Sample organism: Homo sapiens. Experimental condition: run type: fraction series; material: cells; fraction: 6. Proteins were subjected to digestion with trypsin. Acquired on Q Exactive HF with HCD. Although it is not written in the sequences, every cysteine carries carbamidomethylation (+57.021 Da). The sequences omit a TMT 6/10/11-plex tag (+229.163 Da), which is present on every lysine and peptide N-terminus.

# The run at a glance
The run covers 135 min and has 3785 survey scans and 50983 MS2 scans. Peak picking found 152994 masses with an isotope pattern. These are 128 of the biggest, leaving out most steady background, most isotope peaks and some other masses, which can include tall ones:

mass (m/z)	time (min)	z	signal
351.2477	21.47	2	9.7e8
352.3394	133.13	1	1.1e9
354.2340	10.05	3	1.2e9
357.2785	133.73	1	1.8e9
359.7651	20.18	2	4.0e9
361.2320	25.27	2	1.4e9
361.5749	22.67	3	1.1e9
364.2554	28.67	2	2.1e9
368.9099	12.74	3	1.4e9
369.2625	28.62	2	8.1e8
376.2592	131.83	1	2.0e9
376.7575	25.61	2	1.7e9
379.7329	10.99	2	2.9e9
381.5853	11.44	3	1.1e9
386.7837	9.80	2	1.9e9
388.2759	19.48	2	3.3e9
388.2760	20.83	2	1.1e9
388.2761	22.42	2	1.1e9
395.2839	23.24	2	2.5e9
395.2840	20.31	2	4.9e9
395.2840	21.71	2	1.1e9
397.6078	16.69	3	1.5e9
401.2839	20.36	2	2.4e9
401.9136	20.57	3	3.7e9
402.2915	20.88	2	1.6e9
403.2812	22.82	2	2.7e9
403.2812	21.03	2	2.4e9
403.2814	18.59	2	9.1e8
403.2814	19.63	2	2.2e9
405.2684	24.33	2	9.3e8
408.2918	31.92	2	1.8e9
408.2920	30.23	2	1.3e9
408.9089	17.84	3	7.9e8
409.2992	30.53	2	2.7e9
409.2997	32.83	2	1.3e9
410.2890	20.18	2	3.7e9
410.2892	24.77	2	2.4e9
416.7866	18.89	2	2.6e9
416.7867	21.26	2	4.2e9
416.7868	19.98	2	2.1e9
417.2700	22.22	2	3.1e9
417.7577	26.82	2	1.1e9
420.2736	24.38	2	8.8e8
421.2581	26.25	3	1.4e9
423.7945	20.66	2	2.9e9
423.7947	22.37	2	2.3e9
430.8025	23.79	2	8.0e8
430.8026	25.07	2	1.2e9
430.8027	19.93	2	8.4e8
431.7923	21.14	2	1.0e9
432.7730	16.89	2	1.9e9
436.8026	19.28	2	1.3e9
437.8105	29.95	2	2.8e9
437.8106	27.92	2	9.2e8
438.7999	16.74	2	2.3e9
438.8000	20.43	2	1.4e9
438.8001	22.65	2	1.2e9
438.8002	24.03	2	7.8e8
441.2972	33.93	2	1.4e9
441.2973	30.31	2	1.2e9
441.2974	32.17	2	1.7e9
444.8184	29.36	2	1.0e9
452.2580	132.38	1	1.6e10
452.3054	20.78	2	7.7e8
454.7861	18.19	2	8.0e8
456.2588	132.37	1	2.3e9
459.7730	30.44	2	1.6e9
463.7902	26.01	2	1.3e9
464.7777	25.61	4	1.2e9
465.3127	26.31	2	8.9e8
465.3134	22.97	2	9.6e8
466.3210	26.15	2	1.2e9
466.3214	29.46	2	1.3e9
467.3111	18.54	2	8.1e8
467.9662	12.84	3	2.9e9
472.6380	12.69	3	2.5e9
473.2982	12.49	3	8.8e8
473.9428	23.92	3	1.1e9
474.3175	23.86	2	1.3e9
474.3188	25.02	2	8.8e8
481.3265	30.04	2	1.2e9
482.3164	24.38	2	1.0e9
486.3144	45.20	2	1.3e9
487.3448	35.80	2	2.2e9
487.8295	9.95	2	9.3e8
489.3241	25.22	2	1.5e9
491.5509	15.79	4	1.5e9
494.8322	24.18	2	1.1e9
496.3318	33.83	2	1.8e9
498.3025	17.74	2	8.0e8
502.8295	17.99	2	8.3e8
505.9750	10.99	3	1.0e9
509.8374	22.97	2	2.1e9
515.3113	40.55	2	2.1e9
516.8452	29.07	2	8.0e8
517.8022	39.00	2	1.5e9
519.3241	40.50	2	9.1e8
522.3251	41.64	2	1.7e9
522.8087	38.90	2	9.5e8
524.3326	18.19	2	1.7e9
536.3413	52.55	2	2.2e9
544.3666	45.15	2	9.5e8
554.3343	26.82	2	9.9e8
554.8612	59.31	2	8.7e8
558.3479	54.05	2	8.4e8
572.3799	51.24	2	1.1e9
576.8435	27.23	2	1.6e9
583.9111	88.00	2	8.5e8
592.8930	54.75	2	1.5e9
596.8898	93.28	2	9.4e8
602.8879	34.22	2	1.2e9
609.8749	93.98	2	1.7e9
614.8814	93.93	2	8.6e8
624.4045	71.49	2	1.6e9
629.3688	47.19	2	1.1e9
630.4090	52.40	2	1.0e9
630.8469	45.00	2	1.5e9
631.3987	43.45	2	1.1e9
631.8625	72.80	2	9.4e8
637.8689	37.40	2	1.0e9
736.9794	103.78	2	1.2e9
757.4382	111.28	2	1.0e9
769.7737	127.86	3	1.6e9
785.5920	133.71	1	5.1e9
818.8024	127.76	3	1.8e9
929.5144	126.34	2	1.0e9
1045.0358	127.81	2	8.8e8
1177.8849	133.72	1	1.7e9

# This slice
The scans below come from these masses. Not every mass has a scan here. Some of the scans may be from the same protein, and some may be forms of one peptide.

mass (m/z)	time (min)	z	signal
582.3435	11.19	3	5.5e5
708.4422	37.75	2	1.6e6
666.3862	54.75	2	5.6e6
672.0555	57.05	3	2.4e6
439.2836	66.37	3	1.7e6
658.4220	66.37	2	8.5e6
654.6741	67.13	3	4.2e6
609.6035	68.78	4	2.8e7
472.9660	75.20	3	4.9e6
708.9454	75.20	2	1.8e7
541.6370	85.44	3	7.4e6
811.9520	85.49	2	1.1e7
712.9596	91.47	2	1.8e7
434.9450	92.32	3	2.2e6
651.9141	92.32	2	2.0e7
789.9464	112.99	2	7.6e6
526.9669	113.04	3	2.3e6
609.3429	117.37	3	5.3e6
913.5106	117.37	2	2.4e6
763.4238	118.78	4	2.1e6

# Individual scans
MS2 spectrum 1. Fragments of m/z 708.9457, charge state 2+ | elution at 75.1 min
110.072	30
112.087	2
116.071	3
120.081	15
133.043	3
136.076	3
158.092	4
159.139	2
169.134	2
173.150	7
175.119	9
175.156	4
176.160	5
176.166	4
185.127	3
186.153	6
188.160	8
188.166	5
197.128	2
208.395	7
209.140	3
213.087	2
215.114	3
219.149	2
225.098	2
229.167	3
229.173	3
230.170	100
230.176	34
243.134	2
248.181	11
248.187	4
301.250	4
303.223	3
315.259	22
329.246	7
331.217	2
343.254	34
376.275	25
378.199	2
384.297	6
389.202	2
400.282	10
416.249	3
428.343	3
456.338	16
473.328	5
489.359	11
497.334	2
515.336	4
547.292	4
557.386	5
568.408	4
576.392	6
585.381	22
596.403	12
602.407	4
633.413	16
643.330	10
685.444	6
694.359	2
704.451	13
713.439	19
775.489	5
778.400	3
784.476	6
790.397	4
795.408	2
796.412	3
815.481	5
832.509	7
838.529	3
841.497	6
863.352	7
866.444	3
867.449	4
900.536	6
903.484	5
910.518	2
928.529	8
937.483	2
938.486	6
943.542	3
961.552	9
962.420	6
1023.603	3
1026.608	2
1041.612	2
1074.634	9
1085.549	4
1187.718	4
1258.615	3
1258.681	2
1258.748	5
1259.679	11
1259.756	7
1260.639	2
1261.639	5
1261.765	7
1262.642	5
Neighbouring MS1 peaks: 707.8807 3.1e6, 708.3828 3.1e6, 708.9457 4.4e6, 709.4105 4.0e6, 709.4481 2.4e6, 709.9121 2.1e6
Candidate sequences:
* LLEQAGSLK, 99%
Source protein: Lambda-crystallin homolog (CRYL1, Q9Y2S2)
Peak identities:
* 230.170 = intact tag
* 315.259 = a1
* 343.254 = b1
* 376.275 = y1
* 428.343 = a2
* 456.338 = b2
* 489.359 = y2
* 557.386 = a3
* 576.392 = y3
* 585.381 = b3
* 633.413 = y4
* 685.444 = a4
* 704.451 = y5
* 713.439 = b4
* 784.476 = b5
* 815.481 = y6-NH3
* 832.509 = y6
* 841.497 = b6
* 900.536 = a7
* 910.518 = b7-H2O
* 928.529 = b7
* 943.542 = y7-H2O
* 961.552 = y7
* 1023.603 = b8-H2O
* 1041.612 = b8
* 1074.634 = y8
Probable co-eluting peptide: TSEFTAAFVGR (2+), giving y1 175.119, b3 547.292, b4 694.359, b5 795.408, b6 866.444, b7 937.483

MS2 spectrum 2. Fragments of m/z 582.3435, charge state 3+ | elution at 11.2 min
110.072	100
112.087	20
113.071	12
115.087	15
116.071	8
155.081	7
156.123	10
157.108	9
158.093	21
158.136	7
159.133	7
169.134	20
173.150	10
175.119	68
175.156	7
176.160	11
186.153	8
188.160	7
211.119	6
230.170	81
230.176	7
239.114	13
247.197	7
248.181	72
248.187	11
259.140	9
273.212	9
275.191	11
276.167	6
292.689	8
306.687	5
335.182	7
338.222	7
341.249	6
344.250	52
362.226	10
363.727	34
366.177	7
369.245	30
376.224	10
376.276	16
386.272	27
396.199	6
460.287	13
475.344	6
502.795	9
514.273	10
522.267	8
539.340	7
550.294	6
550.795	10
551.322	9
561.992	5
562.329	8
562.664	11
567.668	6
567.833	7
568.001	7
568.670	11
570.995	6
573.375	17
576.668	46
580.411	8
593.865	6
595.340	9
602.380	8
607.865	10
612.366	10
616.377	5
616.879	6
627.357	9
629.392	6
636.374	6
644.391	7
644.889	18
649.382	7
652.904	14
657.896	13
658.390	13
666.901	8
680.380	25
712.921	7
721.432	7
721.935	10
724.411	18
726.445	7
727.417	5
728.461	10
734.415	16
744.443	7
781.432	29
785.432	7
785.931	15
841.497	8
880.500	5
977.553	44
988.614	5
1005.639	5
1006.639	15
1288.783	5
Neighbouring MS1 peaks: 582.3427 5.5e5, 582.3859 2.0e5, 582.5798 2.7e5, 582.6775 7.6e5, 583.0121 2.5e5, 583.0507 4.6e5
Candidate sequences:
* RPERPVGPLTHTR, 99%
Source protein: SH3 domain-containing kinase-binding protein 1 (SH3KBP1, Q96B97)
Peak identities:
* 110.072 = H immonium
* 112.087 = R-NH3 immonium
* 157.108 = y1-H2O
* 158.093 = y1-NH3
* 175.119 = y1
* 230.170 = intact tag
* 259.140 = y2-NH3
* 276.167 = y2
* 306.687 = b3++
* 376.224 = b4-NH3++
* 386.272 = b1
* 396.199 = y3-NH3
* 502.795 = b7-NH3++
* 514.273 = y4
* 550.294 = int. PLTHT
* 551.322 = b8-NH3++
* 576.668 = prec-NH3+++
* 595.340 = b3-NH3
* 607.865 = b9-NH3++
* 612.366 = b3
* 616.377 = b9++
* 616.879 = b9++ isotope
* 627.357 = y5
* 657.896 = b10-H2O++
* 658.390 = b10-NH3++
* 666.901 = b10++
* 680.380 = y12++
* 724.411 = y6
* 781.432 = y7
* 880.500 = y8
* 977.553 = y9

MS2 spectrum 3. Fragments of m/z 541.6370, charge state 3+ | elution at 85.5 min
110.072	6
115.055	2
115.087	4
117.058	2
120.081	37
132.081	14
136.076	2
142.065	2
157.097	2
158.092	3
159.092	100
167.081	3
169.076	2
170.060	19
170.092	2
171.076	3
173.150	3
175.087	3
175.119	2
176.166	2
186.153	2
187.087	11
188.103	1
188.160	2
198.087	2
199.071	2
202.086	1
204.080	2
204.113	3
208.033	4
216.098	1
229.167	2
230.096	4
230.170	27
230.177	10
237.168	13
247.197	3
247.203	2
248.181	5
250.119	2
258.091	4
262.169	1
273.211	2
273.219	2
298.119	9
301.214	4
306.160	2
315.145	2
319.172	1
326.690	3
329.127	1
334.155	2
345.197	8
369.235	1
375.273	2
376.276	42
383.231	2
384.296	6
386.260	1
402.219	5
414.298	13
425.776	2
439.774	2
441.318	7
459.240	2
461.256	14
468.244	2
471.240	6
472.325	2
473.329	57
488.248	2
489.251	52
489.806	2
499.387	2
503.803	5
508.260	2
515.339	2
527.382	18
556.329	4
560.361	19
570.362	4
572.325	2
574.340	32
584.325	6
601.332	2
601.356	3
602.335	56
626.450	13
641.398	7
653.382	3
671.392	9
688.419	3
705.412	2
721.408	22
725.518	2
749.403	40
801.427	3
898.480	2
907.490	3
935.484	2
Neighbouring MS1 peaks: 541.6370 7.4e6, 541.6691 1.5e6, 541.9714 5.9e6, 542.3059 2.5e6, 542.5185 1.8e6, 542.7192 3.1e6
Candidate sequences:
* DGSLFWQSPK, 99%
Source protein: Ubiquitin-like modifier-activating enzyme 6 (UBA6, A0AVT1)
Peak identities:
* 120.081 = F immonium
* 159.092 = W immonium
* 188.103 = int. QS-CO
* 198.087 = int. QS-H2O
* 216.098 = int. QS
* 230.170 = intact tag
* 237.168 = y2++
* 306.160 = int. FW-CO
* 315.145 = int. WQ
* 334.155 = int. FW
* 345.197 = b1
* 376.276 = y1
* 402.219 = b2
* 461.256 = a3
* 471.240 = b3-H2O
* 473.329 = y2
* 489.251 = b3
* 560.361 = y3
* 574.340 = a4
* 584.325 = b4-H2O
* 602.335 = b4
* 671.392 = y4-NH3
* 688.419 = y4
* 721.408 = a5
* 749.403 = b5
* 907.490 = a6
* 935.484 = b6

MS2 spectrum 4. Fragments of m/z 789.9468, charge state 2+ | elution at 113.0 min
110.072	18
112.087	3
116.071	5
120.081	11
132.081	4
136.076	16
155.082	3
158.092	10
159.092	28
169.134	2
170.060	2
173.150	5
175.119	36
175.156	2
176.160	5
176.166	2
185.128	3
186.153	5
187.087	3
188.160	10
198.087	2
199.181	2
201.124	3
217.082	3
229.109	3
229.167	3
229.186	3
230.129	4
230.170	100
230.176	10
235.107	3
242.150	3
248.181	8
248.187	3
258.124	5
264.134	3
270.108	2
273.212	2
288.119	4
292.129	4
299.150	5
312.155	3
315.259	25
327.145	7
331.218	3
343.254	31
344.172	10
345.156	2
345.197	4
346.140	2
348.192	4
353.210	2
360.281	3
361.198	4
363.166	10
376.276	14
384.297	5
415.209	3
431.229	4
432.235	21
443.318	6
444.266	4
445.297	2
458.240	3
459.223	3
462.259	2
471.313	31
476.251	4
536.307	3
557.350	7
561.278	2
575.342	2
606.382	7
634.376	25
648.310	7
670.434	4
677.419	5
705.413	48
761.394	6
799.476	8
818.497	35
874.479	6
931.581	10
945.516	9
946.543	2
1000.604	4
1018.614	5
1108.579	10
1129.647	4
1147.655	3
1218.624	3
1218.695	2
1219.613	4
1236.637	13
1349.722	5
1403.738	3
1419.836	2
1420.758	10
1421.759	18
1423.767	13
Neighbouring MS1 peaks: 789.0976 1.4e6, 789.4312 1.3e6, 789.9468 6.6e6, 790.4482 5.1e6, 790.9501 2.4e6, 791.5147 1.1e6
Candidate sequences:
* LQYAIISEAWR, 99%
Source protein: Lambda-crystallin homolog (CRYL1, Q9Y2S2)
Peak identities:
* 112.087 = R-NH3 immonium
* 136.076 = Y immonium
* 158.092 = y1-NH3
* 159.092 = W immonium
* 175.119 = y1
* 185.128 = int. AI
* 201.124 = int. IS
* 217.082 = int. SE
* 230.129 = int. AW-CO
* 230.170 = intact tag
* 235.107 = int. YA
* 258.124 = int. AW
* 264.134 = int. QY-CO
* 270.108 = int. SEA-H2O
* 288.119 = int. SEA
* 292.129 = int. QY
* 315.259 = a1
* 343.254 = b1
* 344.172 = y2-NH3
* 348.192 = int. YAI
* 361.198 = y2
* 363.166 = int. QYA
* 415.209 = y3-NH3
* 432.235 = y3
* 443.318 = a2
* 471.313 = b2
* 476.251 = int. QYAI
* 561.278 = y4
* 606.382 = a3
* 634.376 = b3
* 648.310 = y5
* 677.419 = a4
* 705.413 = b4
* 761.394 = y6
* 818.497 = b5
* 874.479 = y7
* 931.581 = b6
* 945.516 = y8
* 1000.604 = b7-H2O
* 1018.614 = b7
* 1108.579 = y9
* 1129.647 = b8-H2O
* 1147.655 = b8
* 1218.624 = y10-H2O
* 1218.695 = b9
* 1219.613 = y10-NH3
* 1236.637 = y10

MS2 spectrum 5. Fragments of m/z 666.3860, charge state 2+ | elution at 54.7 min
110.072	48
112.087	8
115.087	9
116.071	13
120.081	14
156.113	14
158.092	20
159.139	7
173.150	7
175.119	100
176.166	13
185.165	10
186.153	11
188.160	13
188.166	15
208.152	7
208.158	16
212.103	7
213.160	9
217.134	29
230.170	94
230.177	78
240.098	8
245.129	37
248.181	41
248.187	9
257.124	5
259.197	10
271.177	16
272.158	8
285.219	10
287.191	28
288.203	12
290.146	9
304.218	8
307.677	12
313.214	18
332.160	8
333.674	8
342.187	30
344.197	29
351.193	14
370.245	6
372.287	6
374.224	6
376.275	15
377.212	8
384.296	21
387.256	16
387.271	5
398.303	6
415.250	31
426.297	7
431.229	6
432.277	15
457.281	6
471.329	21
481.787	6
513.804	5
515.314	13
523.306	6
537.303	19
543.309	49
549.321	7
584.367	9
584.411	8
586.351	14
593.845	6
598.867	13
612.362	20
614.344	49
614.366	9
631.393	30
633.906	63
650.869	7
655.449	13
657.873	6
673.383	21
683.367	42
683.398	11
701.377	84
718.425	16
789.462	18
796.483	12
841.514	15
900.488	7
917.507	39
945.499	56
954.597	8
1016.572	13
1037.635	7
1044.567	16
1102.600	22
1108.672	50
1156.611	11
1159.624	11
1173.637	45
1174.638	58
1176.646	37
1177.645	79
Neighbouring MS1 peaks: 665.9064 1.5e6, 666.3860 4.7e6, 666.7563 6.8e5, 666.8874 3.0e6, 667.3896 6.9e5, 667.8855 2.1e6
Candidate sequences:
* GQQASPFVLR, 99%
Source protein: Mediator of RNA polymerase II transcription subunit 18 (MED18, Q9BUE0)
Peak identities:
* 112.087 = R-NH3 immonium
* 120.081 = F immonium
* 158.092 = y1-NH3
* 175.119 = y1
* 230.170 = intact tag
* 259.197 = a1
* 271.177 = y2-NH3
* 287.191 = b1
* 288.203 = y2
* 332.160 = int. SPF
* 344.197 = int. PFV
* 370.245 = y3-NH3
* 387.256 = a2
* 387.271 = y3
* 415.250 = b2
* 431.229 = int. SPFV
* 457.281 = int. PFVL
* 515.314 = a3
* 543.309 = b3
* 586.351 = a4
* 614.344 = b4
* 614.366 = y5-NH3
* 631.393 = y5
* 657.873 = prec-NH3++
* 673.383 = a5
* 683.367 = b5-H2O
* 701.377 = b5
* 718.425 = y6
* 789.462 = y7
* 900.488 = y8-NH3
* 917.507 = a7
* 945.499 = b7
* 1016.572 = a8
* 1044.567 = b8

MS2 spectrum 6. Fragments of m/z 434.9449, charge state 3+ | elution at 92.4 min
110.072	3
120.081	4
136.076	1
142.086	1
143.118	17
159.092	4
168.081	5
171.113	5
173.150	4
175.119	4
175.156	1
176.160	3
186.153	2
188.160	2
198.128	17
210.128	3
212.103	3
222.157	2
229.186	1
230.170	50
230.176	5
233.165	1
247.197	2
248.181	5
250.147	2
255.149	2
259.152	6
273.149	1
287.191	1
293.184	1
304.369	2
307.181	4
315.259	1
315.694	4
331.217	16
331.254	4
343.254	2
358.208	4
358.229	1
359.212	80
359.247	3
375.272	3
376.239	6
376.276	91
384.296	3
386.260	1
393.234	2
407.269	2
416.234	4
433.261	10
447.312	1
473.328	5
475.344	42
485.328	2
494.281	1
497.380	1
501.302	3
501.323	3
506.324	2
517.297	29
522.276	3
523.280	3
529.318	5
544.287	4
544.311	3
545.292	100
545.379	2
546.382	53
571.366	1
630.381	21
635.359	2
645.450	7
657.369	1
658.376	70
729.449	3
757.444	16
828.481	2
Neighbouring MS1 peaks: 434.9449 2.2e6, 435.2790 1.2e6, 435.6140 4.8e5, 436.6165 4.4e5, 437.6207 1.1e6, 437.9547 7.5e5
Candidate sequences:
* EWLVAVK, 99%
Source protein: Procollagen galactosyltransferase 1 (COLGALT1, Q8NBJ5)
Peak identities:
* 143.118 = int. VA-CO
* 159.092 = W immonium
* 171.113 = int. VA
* 230.170 = intact tag
* 331.217 = a1
* 359.212 = b1
* 359.247 = y1-NH3
* 376.276 = y1
* 475.344 = y2
* 517.297 = a2
* 545.292 = b2
* 546.382 = y3
* 630.381 = a3
* 645.450 = y4
* 658.376 = b3
* 729.449 = a4
* 757.444 = b4
* 828.481 = b5

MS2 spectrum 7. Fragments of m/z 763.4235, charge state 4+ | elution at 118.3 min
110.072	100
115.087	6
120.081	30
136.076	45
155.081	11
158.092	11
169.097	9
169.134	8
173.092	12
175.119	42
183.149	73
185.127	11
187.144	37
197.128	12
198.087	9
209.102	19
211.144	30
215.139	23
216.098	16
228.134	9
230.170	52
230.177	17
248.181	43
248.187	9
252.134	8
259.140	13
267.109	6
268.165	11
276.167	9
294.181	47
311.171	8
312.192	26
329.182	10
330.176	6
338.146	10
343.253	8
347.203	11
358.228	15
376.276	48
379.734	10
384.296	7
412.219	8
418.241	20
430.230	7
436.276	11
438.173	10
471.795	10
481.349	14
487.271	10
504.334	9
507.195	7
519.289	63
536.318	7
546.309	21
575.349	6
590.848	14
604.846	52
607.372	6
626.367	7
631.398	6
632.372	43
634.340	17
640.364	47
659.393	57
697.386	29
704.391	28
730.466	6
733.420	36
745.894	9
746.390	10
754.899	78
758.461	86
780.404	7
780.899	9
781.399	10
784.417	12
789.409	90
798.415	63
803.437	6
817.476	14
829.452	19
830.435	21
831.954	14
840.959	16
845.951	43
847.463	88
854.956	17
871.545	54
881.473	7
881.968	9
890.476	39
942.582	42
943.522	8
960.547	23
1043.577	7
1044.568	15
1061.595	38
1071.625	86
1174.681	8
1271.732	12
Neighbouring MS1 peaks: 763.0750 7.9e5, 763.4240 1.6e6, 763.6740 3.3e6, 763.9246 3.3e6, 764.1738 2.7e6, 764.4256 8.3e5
Candidate sequences:
* QSTLVIAEHANDSLAPITLNTITAATR, 99%
Source protein: Electron transfer flavoprotein subunit alpha, mitochondrial (ETFA, P13804)
Peak identities:
* 110.072 = H immonium
* 155.081 = int. TA-H2O
* 158.092 = y1-NH3
* 169.097 = int. AP
* 173.092 = int. TA
* 175.119 = y1
* 183.149 = int. PI-CO
* 185.127 = int. IA
* 187.144 = int. TL-CO
* 197.128 = int. TL-H2O
* 198.087 = int. NT-H2O
* 209.102 = int. HA
* 211.144 = int. PI
* 215.139 = int. TL
* 216.098 = int. NT
* 228.134 = int. LN
* 230.170 = intact tag
* 259.140 = y2-NH3
* 267.109 = int. EH
* 276.167 = y2
* 294.181 = int. PIT-H2O
* 311.171 = int. TLN-H2O
* 312.192 = int. PIT
* 329.182 = int. TLN
* 330.176 = y3-NH3
* 338.146 = int. AEH
* 347.203 = y3
* 358.228 = b1
* 418.241 = y4
* 430.230 = int. TLNT
* 438.173 = int. HAND
* 519.289 = y5
* 546.309 = b3
* 604.846 = b9++
* 631.398 = a4
* 632.372 = y6
* 640.364 = b10++
* 659.393 = b4
* 697.386 = b11++
* 730.466 = a5
* 733.420 = y7
* 745.894 = b12-H2O++
* 746.390 = b12-NH3++
* 754.899 = b12++
* 758.461 = b5
* 789.409 = b13-H2O++
* 798.415 = b13++
* 829.452 = y16++
* 830.435 = y8-NH3
* 845.951 = b14-H2O++
* 847.463 = y8
* 854.956 = b14++
* 871.545 = b6
* 881.473 = b15-H2O++
* 881.968 = b15-NH3++
* 890.476 = b15++
* 942.582 = b7
* 943.522 = y9-NH3
* 960.547 = y9
* 1043.577 = y10-H2O
* 1044.568 = y10-NH3
* 1061.595 = y10
* 1071.625 = b8
* 1174.681 = y11
* 1271.732 = y12

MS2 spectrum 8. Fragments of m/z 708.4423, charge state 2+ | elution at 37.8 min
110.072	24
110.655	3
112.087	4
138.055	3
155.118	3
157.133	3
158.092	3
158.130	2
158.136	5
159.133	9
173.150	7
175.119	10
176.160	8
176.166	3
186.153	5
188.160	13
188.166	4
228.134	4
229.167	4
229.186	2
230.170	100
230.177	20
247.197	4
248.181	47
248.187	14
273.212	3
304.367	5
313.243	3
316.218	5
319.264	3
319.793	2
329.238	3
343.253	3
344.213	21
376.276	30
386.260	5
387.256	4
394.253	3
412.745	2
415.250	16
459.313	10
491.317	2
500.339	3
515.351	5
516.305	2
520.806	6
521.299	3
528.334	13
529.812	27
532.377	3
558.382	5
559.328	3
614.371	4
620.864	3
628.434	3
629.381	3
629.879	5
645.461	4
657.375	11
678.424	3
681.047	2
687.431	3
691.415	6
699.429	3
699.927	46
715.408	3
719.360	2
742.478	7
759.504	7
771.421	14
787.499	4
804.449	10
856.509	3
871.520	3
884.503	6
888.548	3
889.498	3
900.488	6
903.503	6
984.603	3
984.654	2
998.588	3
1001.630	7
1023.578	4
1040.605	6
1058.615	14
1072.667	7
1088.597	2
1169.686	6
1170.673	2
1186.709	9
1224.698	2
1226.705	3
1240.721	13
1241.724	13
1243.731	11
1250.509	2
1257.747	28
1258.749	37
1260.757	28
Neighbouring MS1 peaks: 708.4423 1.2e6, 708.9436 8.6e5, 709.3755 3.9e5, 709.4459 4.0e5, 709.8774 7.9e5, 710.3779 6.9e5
Candidate sequences:
* NALENIRK, 99%
Source protein: Lambda-crystallin homolog (CRYL1, Q9Y2S2)
Peak identities:
* 112.087 = R-NH3 immonium
* 230.170 = intact tag
* 316.218 = a1
* 344.213 = b1
* 376.276 = y1
* 387.256 = a2
* 415.250 = b2
* 500.339 = a3
* 515.351 = y2-NH3
* 520.806 = b7++
* 528.334 = b3
* 532.377 = y2
* 628.434 = y3-NH3
* 629.381 = a4
* 645.461 = y3
* 657.375 = b4
* 699.429 = prec-H2O++
* 699.927 = prec-NH3++
* 742.478 = y4-NH3
* 759.504 = y4
* 771.421 = b5
* 856.509 = a6
* 871.520 = y5-NH3
* 884.503 = b6
* 888.548 = y5
* 984.603 = y6-NH3
* 1001.630 = y6
* 1023.578 = b7-NH3
* 1040.605 = b7
* 1072.667 = y7

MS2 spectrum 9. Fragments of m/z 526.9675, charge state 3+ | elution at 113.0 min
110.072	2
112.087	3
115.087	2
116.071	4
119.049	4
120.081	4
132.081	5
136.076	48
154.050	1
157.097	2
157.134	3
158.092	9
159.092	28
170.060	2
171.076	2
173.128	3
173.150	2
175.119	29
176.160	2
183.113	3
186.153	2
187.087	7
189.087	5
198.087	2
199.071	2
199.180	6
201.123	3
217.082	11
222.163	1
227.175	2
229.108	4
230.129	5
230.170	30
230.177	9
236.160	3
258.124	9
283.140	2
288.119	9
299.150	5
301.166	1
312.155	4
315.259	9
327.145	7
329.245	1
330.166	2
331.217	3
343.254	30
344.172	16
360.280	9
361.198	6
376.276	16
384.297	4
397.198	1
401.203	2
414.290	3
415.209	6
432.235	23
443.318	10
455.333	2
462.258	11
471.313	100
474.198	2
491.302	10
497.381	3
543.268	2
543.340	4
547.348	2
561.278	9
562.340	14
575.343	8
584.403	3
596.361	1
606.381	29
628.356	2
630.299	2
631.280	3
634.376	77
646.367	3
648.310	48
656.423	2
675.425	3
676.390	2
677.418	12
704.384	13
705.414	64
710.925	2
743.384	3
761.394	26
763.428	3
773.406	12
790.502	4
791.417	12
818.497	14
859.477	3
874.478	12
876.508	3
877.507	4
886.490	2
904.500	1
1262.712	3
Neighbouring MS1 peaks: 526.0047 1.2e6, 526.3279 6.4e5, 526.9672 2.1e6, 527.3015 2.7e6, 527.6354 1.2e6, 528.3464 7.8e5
The same neutral mass as scan 4, at another charge and at about the same time. The peaks in common include scan 4's b5, y1, y2, y3, y4, y5, y6 and y7.
Candidate sequences:
* LQYAIISEAWR, 99%
Source protein: Lambda-crystallin homolog (CRYL1, Q9Y2S2)
Peak identities:
* 112.087 = R-NH3 immonium
* 136.076 = Y immonium
* 158.092 = y1-NH3
* 159.092 = W immonium
* 173.128 = int. IS-CO
* 175.119 = y1
* 183.113 = int. IS-H2O
* 189.087 = int. SE-CO
* 199.071 = int. SE-H2O
* 199.180 = int. II-CO
* 201.123 = int. IS
* 217.082 = int. SE
* 227.175 = int. II
* 230.129 = int. AW-CO
* 230.170 = intact tag
* 258.124 = int. AW
* 288.119 = int. SEA
* 312.155 = int. ISE-H2O
* 315.259 = a1
* 330.166 = int. ISE
* 343.254 = b1
* 344.172 = y2-NH3
* 361.198 = y2
* 401.203 = int. ISEA
* 415.209 = y3-NH3
* 432.235 = y3
* 443.318 = a2
* 471.313 = b2
* 474.198 = int. SEAW
* 543.268 = y4-H2O
* 561.278 = y4
* 606.381 = a3
* 630.299 = y5-H2O
* 631.280 = y5-NH3
* 634.376 = b3
* 648.310 = y5
* 677.418 = a4
* 705.414 = b4
* 743.384 = y6-H2O
* 761.394 = y6
* 790.502 = a5
* 818.497 = b5
* 874.478 = y7

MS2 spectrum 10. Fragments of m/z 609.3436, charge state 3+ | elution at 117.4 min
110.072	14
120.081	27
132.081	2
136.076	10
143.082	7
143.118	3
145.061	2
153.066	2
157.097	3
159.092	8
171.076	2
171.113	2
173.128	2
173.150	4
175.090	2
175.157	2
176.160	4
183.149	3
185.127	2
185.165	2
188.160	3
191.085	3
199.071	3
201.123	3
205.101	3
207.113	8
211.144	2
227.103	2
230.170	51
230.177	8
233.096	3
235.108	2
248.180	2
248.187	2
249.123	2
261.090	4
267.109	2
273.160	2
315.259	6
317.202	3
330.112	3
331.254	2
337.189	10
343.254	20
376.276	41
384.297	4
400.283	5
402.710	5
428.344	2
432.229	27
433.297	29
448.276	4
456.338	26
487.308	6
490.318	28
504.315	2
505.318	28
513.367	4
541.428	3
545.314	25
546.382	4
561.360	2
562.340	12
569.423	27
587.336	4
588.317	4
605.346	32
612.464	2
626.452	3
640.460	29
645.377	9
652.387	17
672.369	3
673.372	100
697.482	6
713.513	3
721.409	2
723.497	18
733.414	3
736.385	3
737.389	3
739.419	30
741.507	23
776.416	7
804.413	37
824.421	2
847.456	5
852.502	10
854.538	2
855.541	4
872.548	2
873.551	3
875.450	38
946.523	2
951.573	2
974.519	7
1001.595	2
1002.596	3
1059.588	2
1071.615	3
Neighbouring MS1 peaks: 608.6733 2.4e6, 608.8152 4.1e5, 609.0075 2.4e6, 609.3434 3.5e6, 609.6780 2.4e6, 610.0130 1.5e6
Candidate sequences:
* SDLQMAVLSFEK, 99%
Source protein: Ubiquitin-like modifier-activating enzyme 6 (UBA6, A0AVT1)
Peak identities:
* 120.081 = F immonium
* 143.118 = int. AV-CO
* 171.113 = int. AV
* 173.128 = int. LS-CO
* 201.123 = int. LS
* 207.113 = int. SF-CO
* 230.170 = intact tag
* 235.108 = int. SF
* 317.202 = b1
* 376.276 = y1
* 432.229 = b2
* 487.308 = y2-H2O
* 505.318 = y2
* 545.314 = b3
* 645.377 = a4
* 652.387 = y3
* 673.372 = b4
* 721.409 = y4-H2O
* 739.419 = y4
* 776.416 = a5
* 804.413 = b5
* 847.456 = a6
* 852.502 = y5
* 875.450 = b6
* 946.523 = a7
* 951.573 = y6
* 974.519 = b7

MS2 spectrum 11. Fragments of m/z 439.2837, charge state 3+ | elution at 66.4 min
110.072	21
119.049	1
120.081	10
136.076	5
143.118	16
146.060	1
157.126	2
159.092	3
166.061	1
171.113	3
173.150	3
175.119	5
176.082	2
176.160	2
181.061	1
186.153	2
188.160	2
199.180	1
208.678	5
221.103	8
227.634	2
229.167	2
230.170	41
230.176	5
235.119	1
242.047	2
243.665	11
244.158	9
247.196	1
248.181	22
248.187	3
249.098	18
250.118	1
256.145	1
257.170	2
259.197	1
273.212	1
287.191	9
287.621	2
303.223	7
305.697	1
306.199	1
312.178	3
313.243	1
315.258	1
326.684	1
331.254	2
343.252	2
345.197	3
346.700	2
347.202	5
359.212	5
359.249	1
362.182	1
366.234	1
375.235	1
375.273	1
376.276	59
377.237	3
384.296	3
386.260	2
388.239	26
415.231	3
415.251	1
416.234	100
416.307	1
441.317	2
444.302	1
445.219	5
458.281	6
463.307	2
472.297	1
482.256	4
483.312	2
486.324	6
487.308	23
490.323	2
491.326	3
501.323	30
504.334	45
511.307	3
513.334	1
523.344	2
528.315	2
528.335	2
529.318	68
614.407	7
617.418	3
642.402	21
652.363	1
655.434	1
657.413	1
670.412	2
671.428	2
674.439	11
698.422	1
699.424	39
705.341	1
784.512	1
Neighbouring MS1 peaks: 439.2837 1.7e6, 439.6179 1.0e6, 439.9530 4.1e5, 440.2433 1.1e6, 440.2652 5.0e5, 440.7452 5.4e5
Candidate sequences:
* GEIIGIQK, 99%
Source protein: Transmembrane protein 45B (TMEM45B, Q96B21)
Peak identities:
* 143.118 = int. IG-CO
* 171.113 = int. IG
* 230.170 = intact tag
* 244.158 = y2-NH3++
* 259.197 = a1
* 287.191 = b1
* 359.249 = y1-NH3
* 376.276 = y1
* 388.239 = a2
* 416.234 = b2
* 486.324 = y2-H2O
* 487.308 = y2-NH3
* 501.323 = a3
* 504.334 = y2
* 511.307 = b3-H2O
* 529.318 = b3
* 614.407 = a4
* 617.418 = y3
* 642.402 = b4
* 657.413 = y4-NH3
* 671.428 = a5
* 674.439 = y4
* 699.424 = b5

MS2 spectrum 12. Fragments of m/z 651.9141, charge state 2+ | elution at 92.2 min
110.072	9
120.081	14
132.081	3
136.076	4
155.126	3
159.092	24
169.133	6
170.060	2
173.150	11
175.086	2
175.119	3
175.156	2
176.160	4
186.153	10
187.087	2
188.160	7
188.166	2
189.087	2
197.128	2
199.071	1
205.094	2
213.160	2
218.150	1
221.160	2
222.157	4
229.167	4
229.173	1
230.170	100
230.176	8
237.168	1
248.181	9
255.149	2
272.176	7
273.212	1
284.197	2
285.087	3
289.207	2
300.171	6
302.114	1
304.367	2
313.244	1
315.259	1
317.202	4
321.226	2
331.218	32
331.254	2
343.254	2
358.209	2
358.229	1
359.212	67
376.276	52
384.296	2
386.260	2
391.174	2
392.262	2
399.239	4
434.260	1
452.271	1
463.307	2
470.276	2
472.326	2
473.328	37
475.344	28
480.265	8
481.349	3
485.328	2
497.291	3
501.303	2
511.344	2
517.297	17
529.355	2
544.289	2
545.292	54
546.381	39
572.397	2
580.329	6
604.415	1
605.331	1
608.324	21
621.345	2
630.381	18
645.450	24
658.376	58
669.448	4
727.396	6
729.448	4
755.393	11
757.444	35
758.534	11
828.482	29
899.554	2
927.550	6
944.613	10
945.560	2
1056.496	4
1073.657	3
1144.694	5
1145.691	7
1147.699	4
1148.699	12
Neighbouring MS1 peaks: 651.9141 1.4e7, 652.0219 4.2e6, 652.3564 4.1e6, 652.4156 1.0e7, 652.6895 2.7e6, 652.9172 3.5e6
The same neutral mass as scan 6, in a different charge state and at about the same time. Recurring here: that scan's b2, b3, b4, b5, y1, y2, y3 and y4.
Candidate sequences:
* EWLVAVK, 99%
Source protein: Procollagen galactosyltransferase 1 (COLGALT1, Q8NBJ5)
Peak identities:
* 159.092 = W immonium
* 213.160 = int. LV
* 230.170 = intact tag
* 272.176 = int. WL-CO
* 284.197 = int. LVA
* 300.171 = int. WL
* 331.218 = a1
* 359.212 = b1
* 376.276 = y1
* 399.239 = int. WLV
* 470.276 = int. WLVA
* 475.344 = y2
* 517.297 = a2
* 529.355 = y3-NH3
* 545.292 = b2
* 546.381 = y3
* 630.381 = a3
* 645.450 = y4
* 658.376 = b3
* 729.448 = a4
* 757.444 = b4
* 758.534 = y5
* 828.482 = b5
* 899.554 = a6
* 927.550 = b6
* 944.613 = y6
Probable co-eluting peptide: SYQFWDTQPVPK (3+), giving y2 473.328, b2 480.265, y3 572.397, b3 608.324, y4 669.448, b4 755.393, b6 1056.496

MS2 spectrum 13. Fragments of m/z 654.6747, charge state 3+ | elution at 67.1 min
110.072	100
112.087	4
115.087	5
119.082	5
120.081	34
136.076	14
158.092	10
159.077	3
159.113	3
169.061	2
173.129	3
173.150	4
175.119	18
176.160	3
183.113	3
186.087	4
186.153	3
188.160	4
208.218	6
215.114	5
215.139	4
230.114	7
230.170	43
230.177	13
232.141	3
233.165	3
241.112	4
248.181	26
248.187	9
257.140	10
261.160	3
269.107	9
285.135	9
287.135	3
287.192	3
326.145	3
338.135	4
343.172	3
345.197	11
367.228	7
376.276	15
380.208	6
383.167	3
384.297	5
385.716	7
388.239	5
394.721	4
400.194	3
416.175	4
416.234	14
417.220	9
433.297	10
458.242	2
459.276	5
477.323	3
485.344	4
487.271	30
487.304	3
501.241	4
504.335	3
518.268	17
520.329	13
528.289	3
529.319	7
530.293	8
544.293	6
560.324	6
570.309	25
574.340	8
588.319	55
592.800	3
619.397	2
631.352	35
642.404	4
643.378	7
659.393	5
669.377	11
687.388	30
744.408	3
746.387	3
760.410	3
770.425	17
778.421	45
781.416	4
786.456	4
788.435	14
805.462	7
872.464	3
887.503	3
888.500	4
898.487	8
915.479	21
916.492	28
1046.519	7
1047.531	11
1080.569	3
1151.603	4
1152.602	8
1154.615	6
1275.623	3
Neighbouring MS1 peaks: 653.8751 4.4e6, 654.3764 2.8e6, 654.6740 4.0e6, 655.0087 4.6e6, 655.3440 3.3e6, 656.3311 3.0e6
Candidate sequences:
* DAATVTQMHFLTGQGR, 99%
Source protein: Lethal(2) giant larvae protein homolog 1 (LLGL1, Q15334)
Peak identities:
* 110.072 = H immonium
* 112.087 = R-NH3 immonium
* 120.081 = F immonium
* 158.092 = y1-NH3
* 159.077 = int. TG
* 175.119 = y1
* 186.087 = int. GQ
* 215.114 = y2-NH3
* 215.139 = int. LT
* 230.114 = int. TQ
* 230.170 = intact tag
* 232.141 = y2
* 233.165 = int. FL-CO
* 241.112 = int. MH-CO
* 257.140 = int. HF-CO
* 261.160 = int. FL
* 269.107 = int. MH
* 285.135 = int. HF
* 287.135 = int. TGQ
* 343.172 = y3-NH3
* 345.197 = b1
* 388.239 = a2
* 400.194 = y4-NH3
* 416.175 = int. MHF
* 416.234 = b2
* 417.220 = y4
* 458.242 = y8++
* 459.276 = a3
* 487.271 = b3
* 501.241 = y5-NH3
* 518.268 = y5
* 560.324 = a4
* 570.309 = b4-H2O
* 588.319 = b4
* 592.800 = b9++
* 631.352 = y6
* 659.393 = a5
* 669.377 = b5-H2O
* 687.388 = b5
* 760.410 = y7-H2O
* 770.425 = b6-H2O
* 778.421 = y7
* 788.435 = b6
* 888.500 = a7
* 898.487 = b7-H2O
* 915.479 = y8
* 916.492 = b7
* 1046.519 = y9
* 1047.531 = b8
* 1275.623 = y11

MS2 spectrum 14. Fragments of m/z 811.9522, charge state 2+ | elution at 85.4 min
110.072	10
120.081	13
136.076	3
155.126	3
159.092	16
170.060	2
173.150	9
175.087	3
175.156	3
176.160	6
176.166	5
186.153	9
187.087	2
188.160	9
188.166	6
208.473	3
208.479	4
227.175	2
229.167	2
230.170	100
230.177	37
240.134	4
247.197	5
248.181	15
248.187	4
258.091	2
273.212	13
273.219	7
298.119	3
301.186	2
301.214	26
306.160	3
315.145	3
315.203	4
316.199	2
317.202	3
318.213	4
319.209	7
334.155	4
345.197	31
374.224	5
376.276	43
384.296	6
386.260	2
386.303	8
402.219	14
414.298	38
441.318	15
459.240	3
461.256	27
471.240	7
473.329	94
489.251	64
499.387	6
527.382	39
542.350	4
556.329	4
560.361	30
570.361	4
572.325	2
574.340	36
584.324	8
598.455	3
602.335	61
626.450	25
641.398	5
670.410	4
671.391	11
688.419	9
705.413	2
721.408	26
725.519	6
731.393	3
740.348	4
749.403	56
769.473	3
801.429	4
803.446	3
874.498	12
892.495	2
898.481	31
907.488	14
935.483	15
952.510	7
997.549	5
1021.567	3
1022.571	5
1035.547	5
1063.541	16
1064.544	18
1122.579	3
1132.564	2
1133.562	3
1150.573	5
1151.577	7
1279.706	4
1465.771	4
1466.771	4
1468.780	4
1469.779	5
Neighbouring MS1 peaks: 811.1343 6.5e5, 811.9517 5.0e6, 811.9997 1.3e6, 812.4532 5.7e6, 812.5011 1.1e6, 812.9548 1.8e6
The same neutral mass as scan 3, in a different charge state and at about the same time. The peaks in common include scan 3's b3, b4, b5, b6, y1, y2, y3 and y4.
Candidate sequences:
* DGSLFWQSPK, 99%
Source protein: Ubiquitin-like modifier-activating enzyme 6 (UBA6, A0AVT1)
Peak identities:
* 120.081 = F immonium
* 159.092 = W immonium
* 230.170 = intact tag
* 306.160 = int. FW-CO
* 315.145 = int. WQ
* 317.202 = a1
* 334.155 = int. FW
* 345.197 = b1
* 374.224 = a2
* 376.276 = y1
* 402.219 = b2
* 461.256 = a3
* 471.240 = b3-H2O
* 473.329 = y2
* 489.251 = b3
* 542.350 = y3-H2O
* 560.361 = y3
* 574.340 = a4
* 584.324 = b4-H2O
* 602.335 = b4
* 670.410 = y4-H2O
* 671.391 = y4-NH3
* 688.419 = y4
* 721.408 = a5
* 731.393 = b5-H2O
* 749.403 = b5
* 874.498 = y5
* 907.488 = a6
* 935.483 = b6
* 1021.567 = y6
* 1035.547 = a7
* 1063.541 = b7
* 1064.544 = b7 isotope
* 1122.579 = a8
* 1132.564 = b8-H2O
* 1133.562 = b8-H2O isotope
* 1150.573 = b8
* 1151.577 = b8 isotope

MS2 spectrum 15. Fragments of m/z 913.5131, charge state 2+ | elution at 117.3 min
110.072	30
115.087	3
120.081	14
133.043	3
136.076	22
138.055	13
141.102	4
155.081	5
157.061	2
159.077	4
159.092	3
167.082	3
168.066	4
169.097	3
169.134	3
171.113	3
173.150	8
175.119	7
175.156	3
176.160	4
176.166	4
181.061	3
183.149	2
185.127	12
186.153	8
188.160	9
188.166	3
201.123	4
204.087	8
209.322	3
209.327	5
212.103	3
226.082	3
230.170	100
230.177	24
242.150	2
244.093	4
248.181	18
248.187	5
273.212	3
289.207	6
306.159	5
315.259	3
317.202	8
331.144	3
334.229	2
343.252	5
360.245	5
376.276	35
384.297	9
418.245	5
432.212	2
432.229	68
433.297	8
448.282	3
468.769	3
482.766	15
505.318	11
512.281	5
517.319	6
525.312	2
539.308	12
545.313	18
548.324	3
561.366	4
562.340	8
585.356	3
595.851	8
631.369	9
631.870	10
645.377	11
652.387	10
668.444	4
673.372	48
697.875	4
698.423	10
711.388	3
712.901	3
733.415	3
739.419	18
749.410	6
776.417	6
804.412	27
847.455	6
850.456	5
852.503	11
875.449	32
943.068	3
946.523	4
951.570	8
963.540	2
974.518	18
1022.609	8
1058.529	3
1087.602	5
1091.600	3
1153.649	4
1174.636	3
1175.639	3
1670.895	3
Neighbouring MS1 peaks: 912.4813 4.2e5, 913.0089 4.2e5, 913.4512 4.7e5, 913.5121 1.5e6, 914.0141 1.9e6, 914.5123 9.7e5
Same neutral mass as scan 10, in a different charge state and at about the same time. The peaks in common include scan 10's b6, b7, y1, y2, y3, y4, y5 and y6.
Candidate sequences:
* SDLQMAVLSFEK, 99%
Source protein: Ubiquitin-like modifier-activating enzyme 6 (UBA6, A0AVT1)
Peak identities:
* 120.081 = F immonium
* 230.170 = intact tag
* 289.207 = a1
* 317.202 = b1
* 331.144 = int. QMA
* 376.276 = y1
* 432.229 = b2
* 505.318 = y2
* 517.319 = a3
* 545.313 = b3
* 645.377 = a4
* 652.387 = y3
* 673.372 = b4
* 739.419 = y4
* 776.417 = a5
* 804.412 = b5
* 847.455 = a6
* 852.503 = y5
* 875.449 = b6
* 946.523 = a7
* 951.570 = y6
* 974.518 = b7
* 1022.609 = y7
* 1087.602 = b8
* 1153.649 = y8
* 1174.636 = b9
* 1175.639 = b9 isotope

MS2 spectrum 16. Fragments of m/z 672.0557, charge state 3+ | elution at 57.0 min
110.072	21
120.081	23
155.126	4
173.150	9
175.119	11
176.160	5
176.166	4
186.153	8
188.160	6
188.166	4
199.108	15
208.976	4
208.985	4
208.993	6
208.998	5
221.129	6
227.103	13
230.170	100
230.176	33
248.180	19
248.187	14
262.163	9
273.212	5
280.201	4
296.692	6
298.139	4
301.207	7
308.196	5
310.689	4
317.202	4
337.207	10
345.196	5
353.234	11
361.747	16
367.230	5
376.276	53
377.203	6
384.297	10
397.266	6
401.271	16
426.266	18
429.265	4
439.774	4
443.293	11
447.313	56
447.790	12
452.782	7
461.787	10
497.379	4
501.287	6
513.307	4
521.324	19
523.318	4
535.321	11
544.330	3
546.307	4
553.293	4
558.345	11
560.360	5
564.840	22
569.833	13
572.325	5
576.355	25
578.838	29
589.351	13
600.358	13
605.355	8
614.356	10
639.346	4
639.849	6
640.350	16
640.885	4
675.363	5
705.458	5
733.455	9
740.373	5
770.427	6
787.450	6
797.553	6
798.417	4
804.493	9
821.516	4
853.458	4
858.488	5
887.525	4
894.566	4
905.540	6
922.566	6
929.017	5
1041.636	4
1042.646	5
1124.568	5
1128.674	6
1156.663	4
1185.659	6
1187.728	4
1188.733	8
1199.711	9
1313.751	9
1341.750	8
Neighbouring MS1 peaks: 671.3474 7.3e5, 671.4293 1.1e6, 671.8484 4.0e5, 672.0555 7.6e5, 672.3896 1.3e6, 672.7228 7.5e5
Candidate sequences:
* GRPPIATFSANPEAK, 99%
Source protein: E1A-binding protein p400 (EP400, Q96L91)
Peak identities:
* 120.081 = F immonium
* 230.170 = intact tag
* 262.163 = b3-NH3++
* 298.139 = int. PEA
* 308.196 = int. PPI
* 310.689 = b4-NH3++
* 337.207 = y4++
* 367.230 = b5-NH3++
* 376.276 = y1
* 426.266 = b2-NH3
* 443.293 = b2
* 447.313 = y2
* 452.782 = b7-H2O++
* 461.787 = b7++
* 523.318 = b3-NH3
* 535.321 = b8++
* 558.345 = y3-H2O
* 569.833 = b9-H2O++
* 576.355 = y3
* 578.838 = b9++
* 605.355 = b10-H2O++
* 614.356 = b10++
* 733.455 = b5-NH3
* 770.427 = y5-NH3
* 787.450 = y5
* 804.493 = b6-NH3
* 821.516 = b6
* 858.488 = y6
* 894.566 = a7
* 905.540 = b7-NH3
* 922.566 = b7
* 1128.674 = a9
* 1156.663 = b9
* 1313.751 = a11
* 1341.750 = b11

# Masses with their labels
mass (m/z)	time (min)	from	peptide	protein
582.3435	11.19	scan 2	RPERPVGPLTHTR	SH3KBP1
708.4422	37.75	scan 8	NALENIRK	CRYL1
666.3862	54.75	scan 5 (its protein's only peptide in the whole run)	GQQASPFVLR	MED18 (rests on one peptide)
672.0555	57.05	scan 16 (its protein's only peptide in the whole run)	GRPPIATFSANPEAK	EP400 (rests on one peptide)
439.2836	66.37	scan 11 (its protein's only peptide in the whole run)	GEIIGIQK	TMEM45B (rests on one peptide)
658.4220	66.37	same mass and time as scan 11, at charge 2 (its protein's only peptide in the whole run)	GEIIGIQK	TMEM45B (rests on one peptide)
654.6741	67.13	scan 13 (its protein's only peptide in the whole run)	DAATVTQMHFLTGQGR	LLGL1 (rests on one peptide)
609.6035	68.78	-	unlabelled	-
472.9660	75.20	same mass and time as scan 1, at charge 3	LLEQAGSLK	CRYL1
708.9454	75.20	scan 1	LLEQAGSLK	CRYL1
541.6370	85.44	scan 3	DGSLFWQSPK	UBA6
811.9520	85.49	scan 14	DGSLFWQSPK	UBA6
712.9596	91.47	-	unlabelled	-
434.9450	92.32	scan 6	EWLVAVK	COLGALT1
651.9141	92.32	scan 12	EWLVAVK	COLGALT1
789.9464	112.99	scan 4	LQYAIISEAWR	CRYL1
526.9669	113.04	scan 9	LQYAIISEAWR	CRYL1
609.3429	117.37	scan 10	SDLQMAVLSFEK	UBA6
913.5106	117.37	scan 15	SDLQMAVLSFEK	UBA6
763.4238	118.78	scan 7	QSTLVIAEHANDSLAPITLNTITAATR	ETFA

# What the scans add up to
- Scans 1, 4, 8 and 9: 3 peptides of Lambda-crystallin homolog (CRYL1, Q9Y2S2). These scans cover residues 44-51, 55-63 and 198-208 of its 319 residues.
- Scans 3, 10, 14 and 15: 2 peptides of Ubiquitin-like modifier-activating enzyme 6 (UBA6, A0AVT1). These scans cover residues 730-739 and 840-851 of its 1052 residues.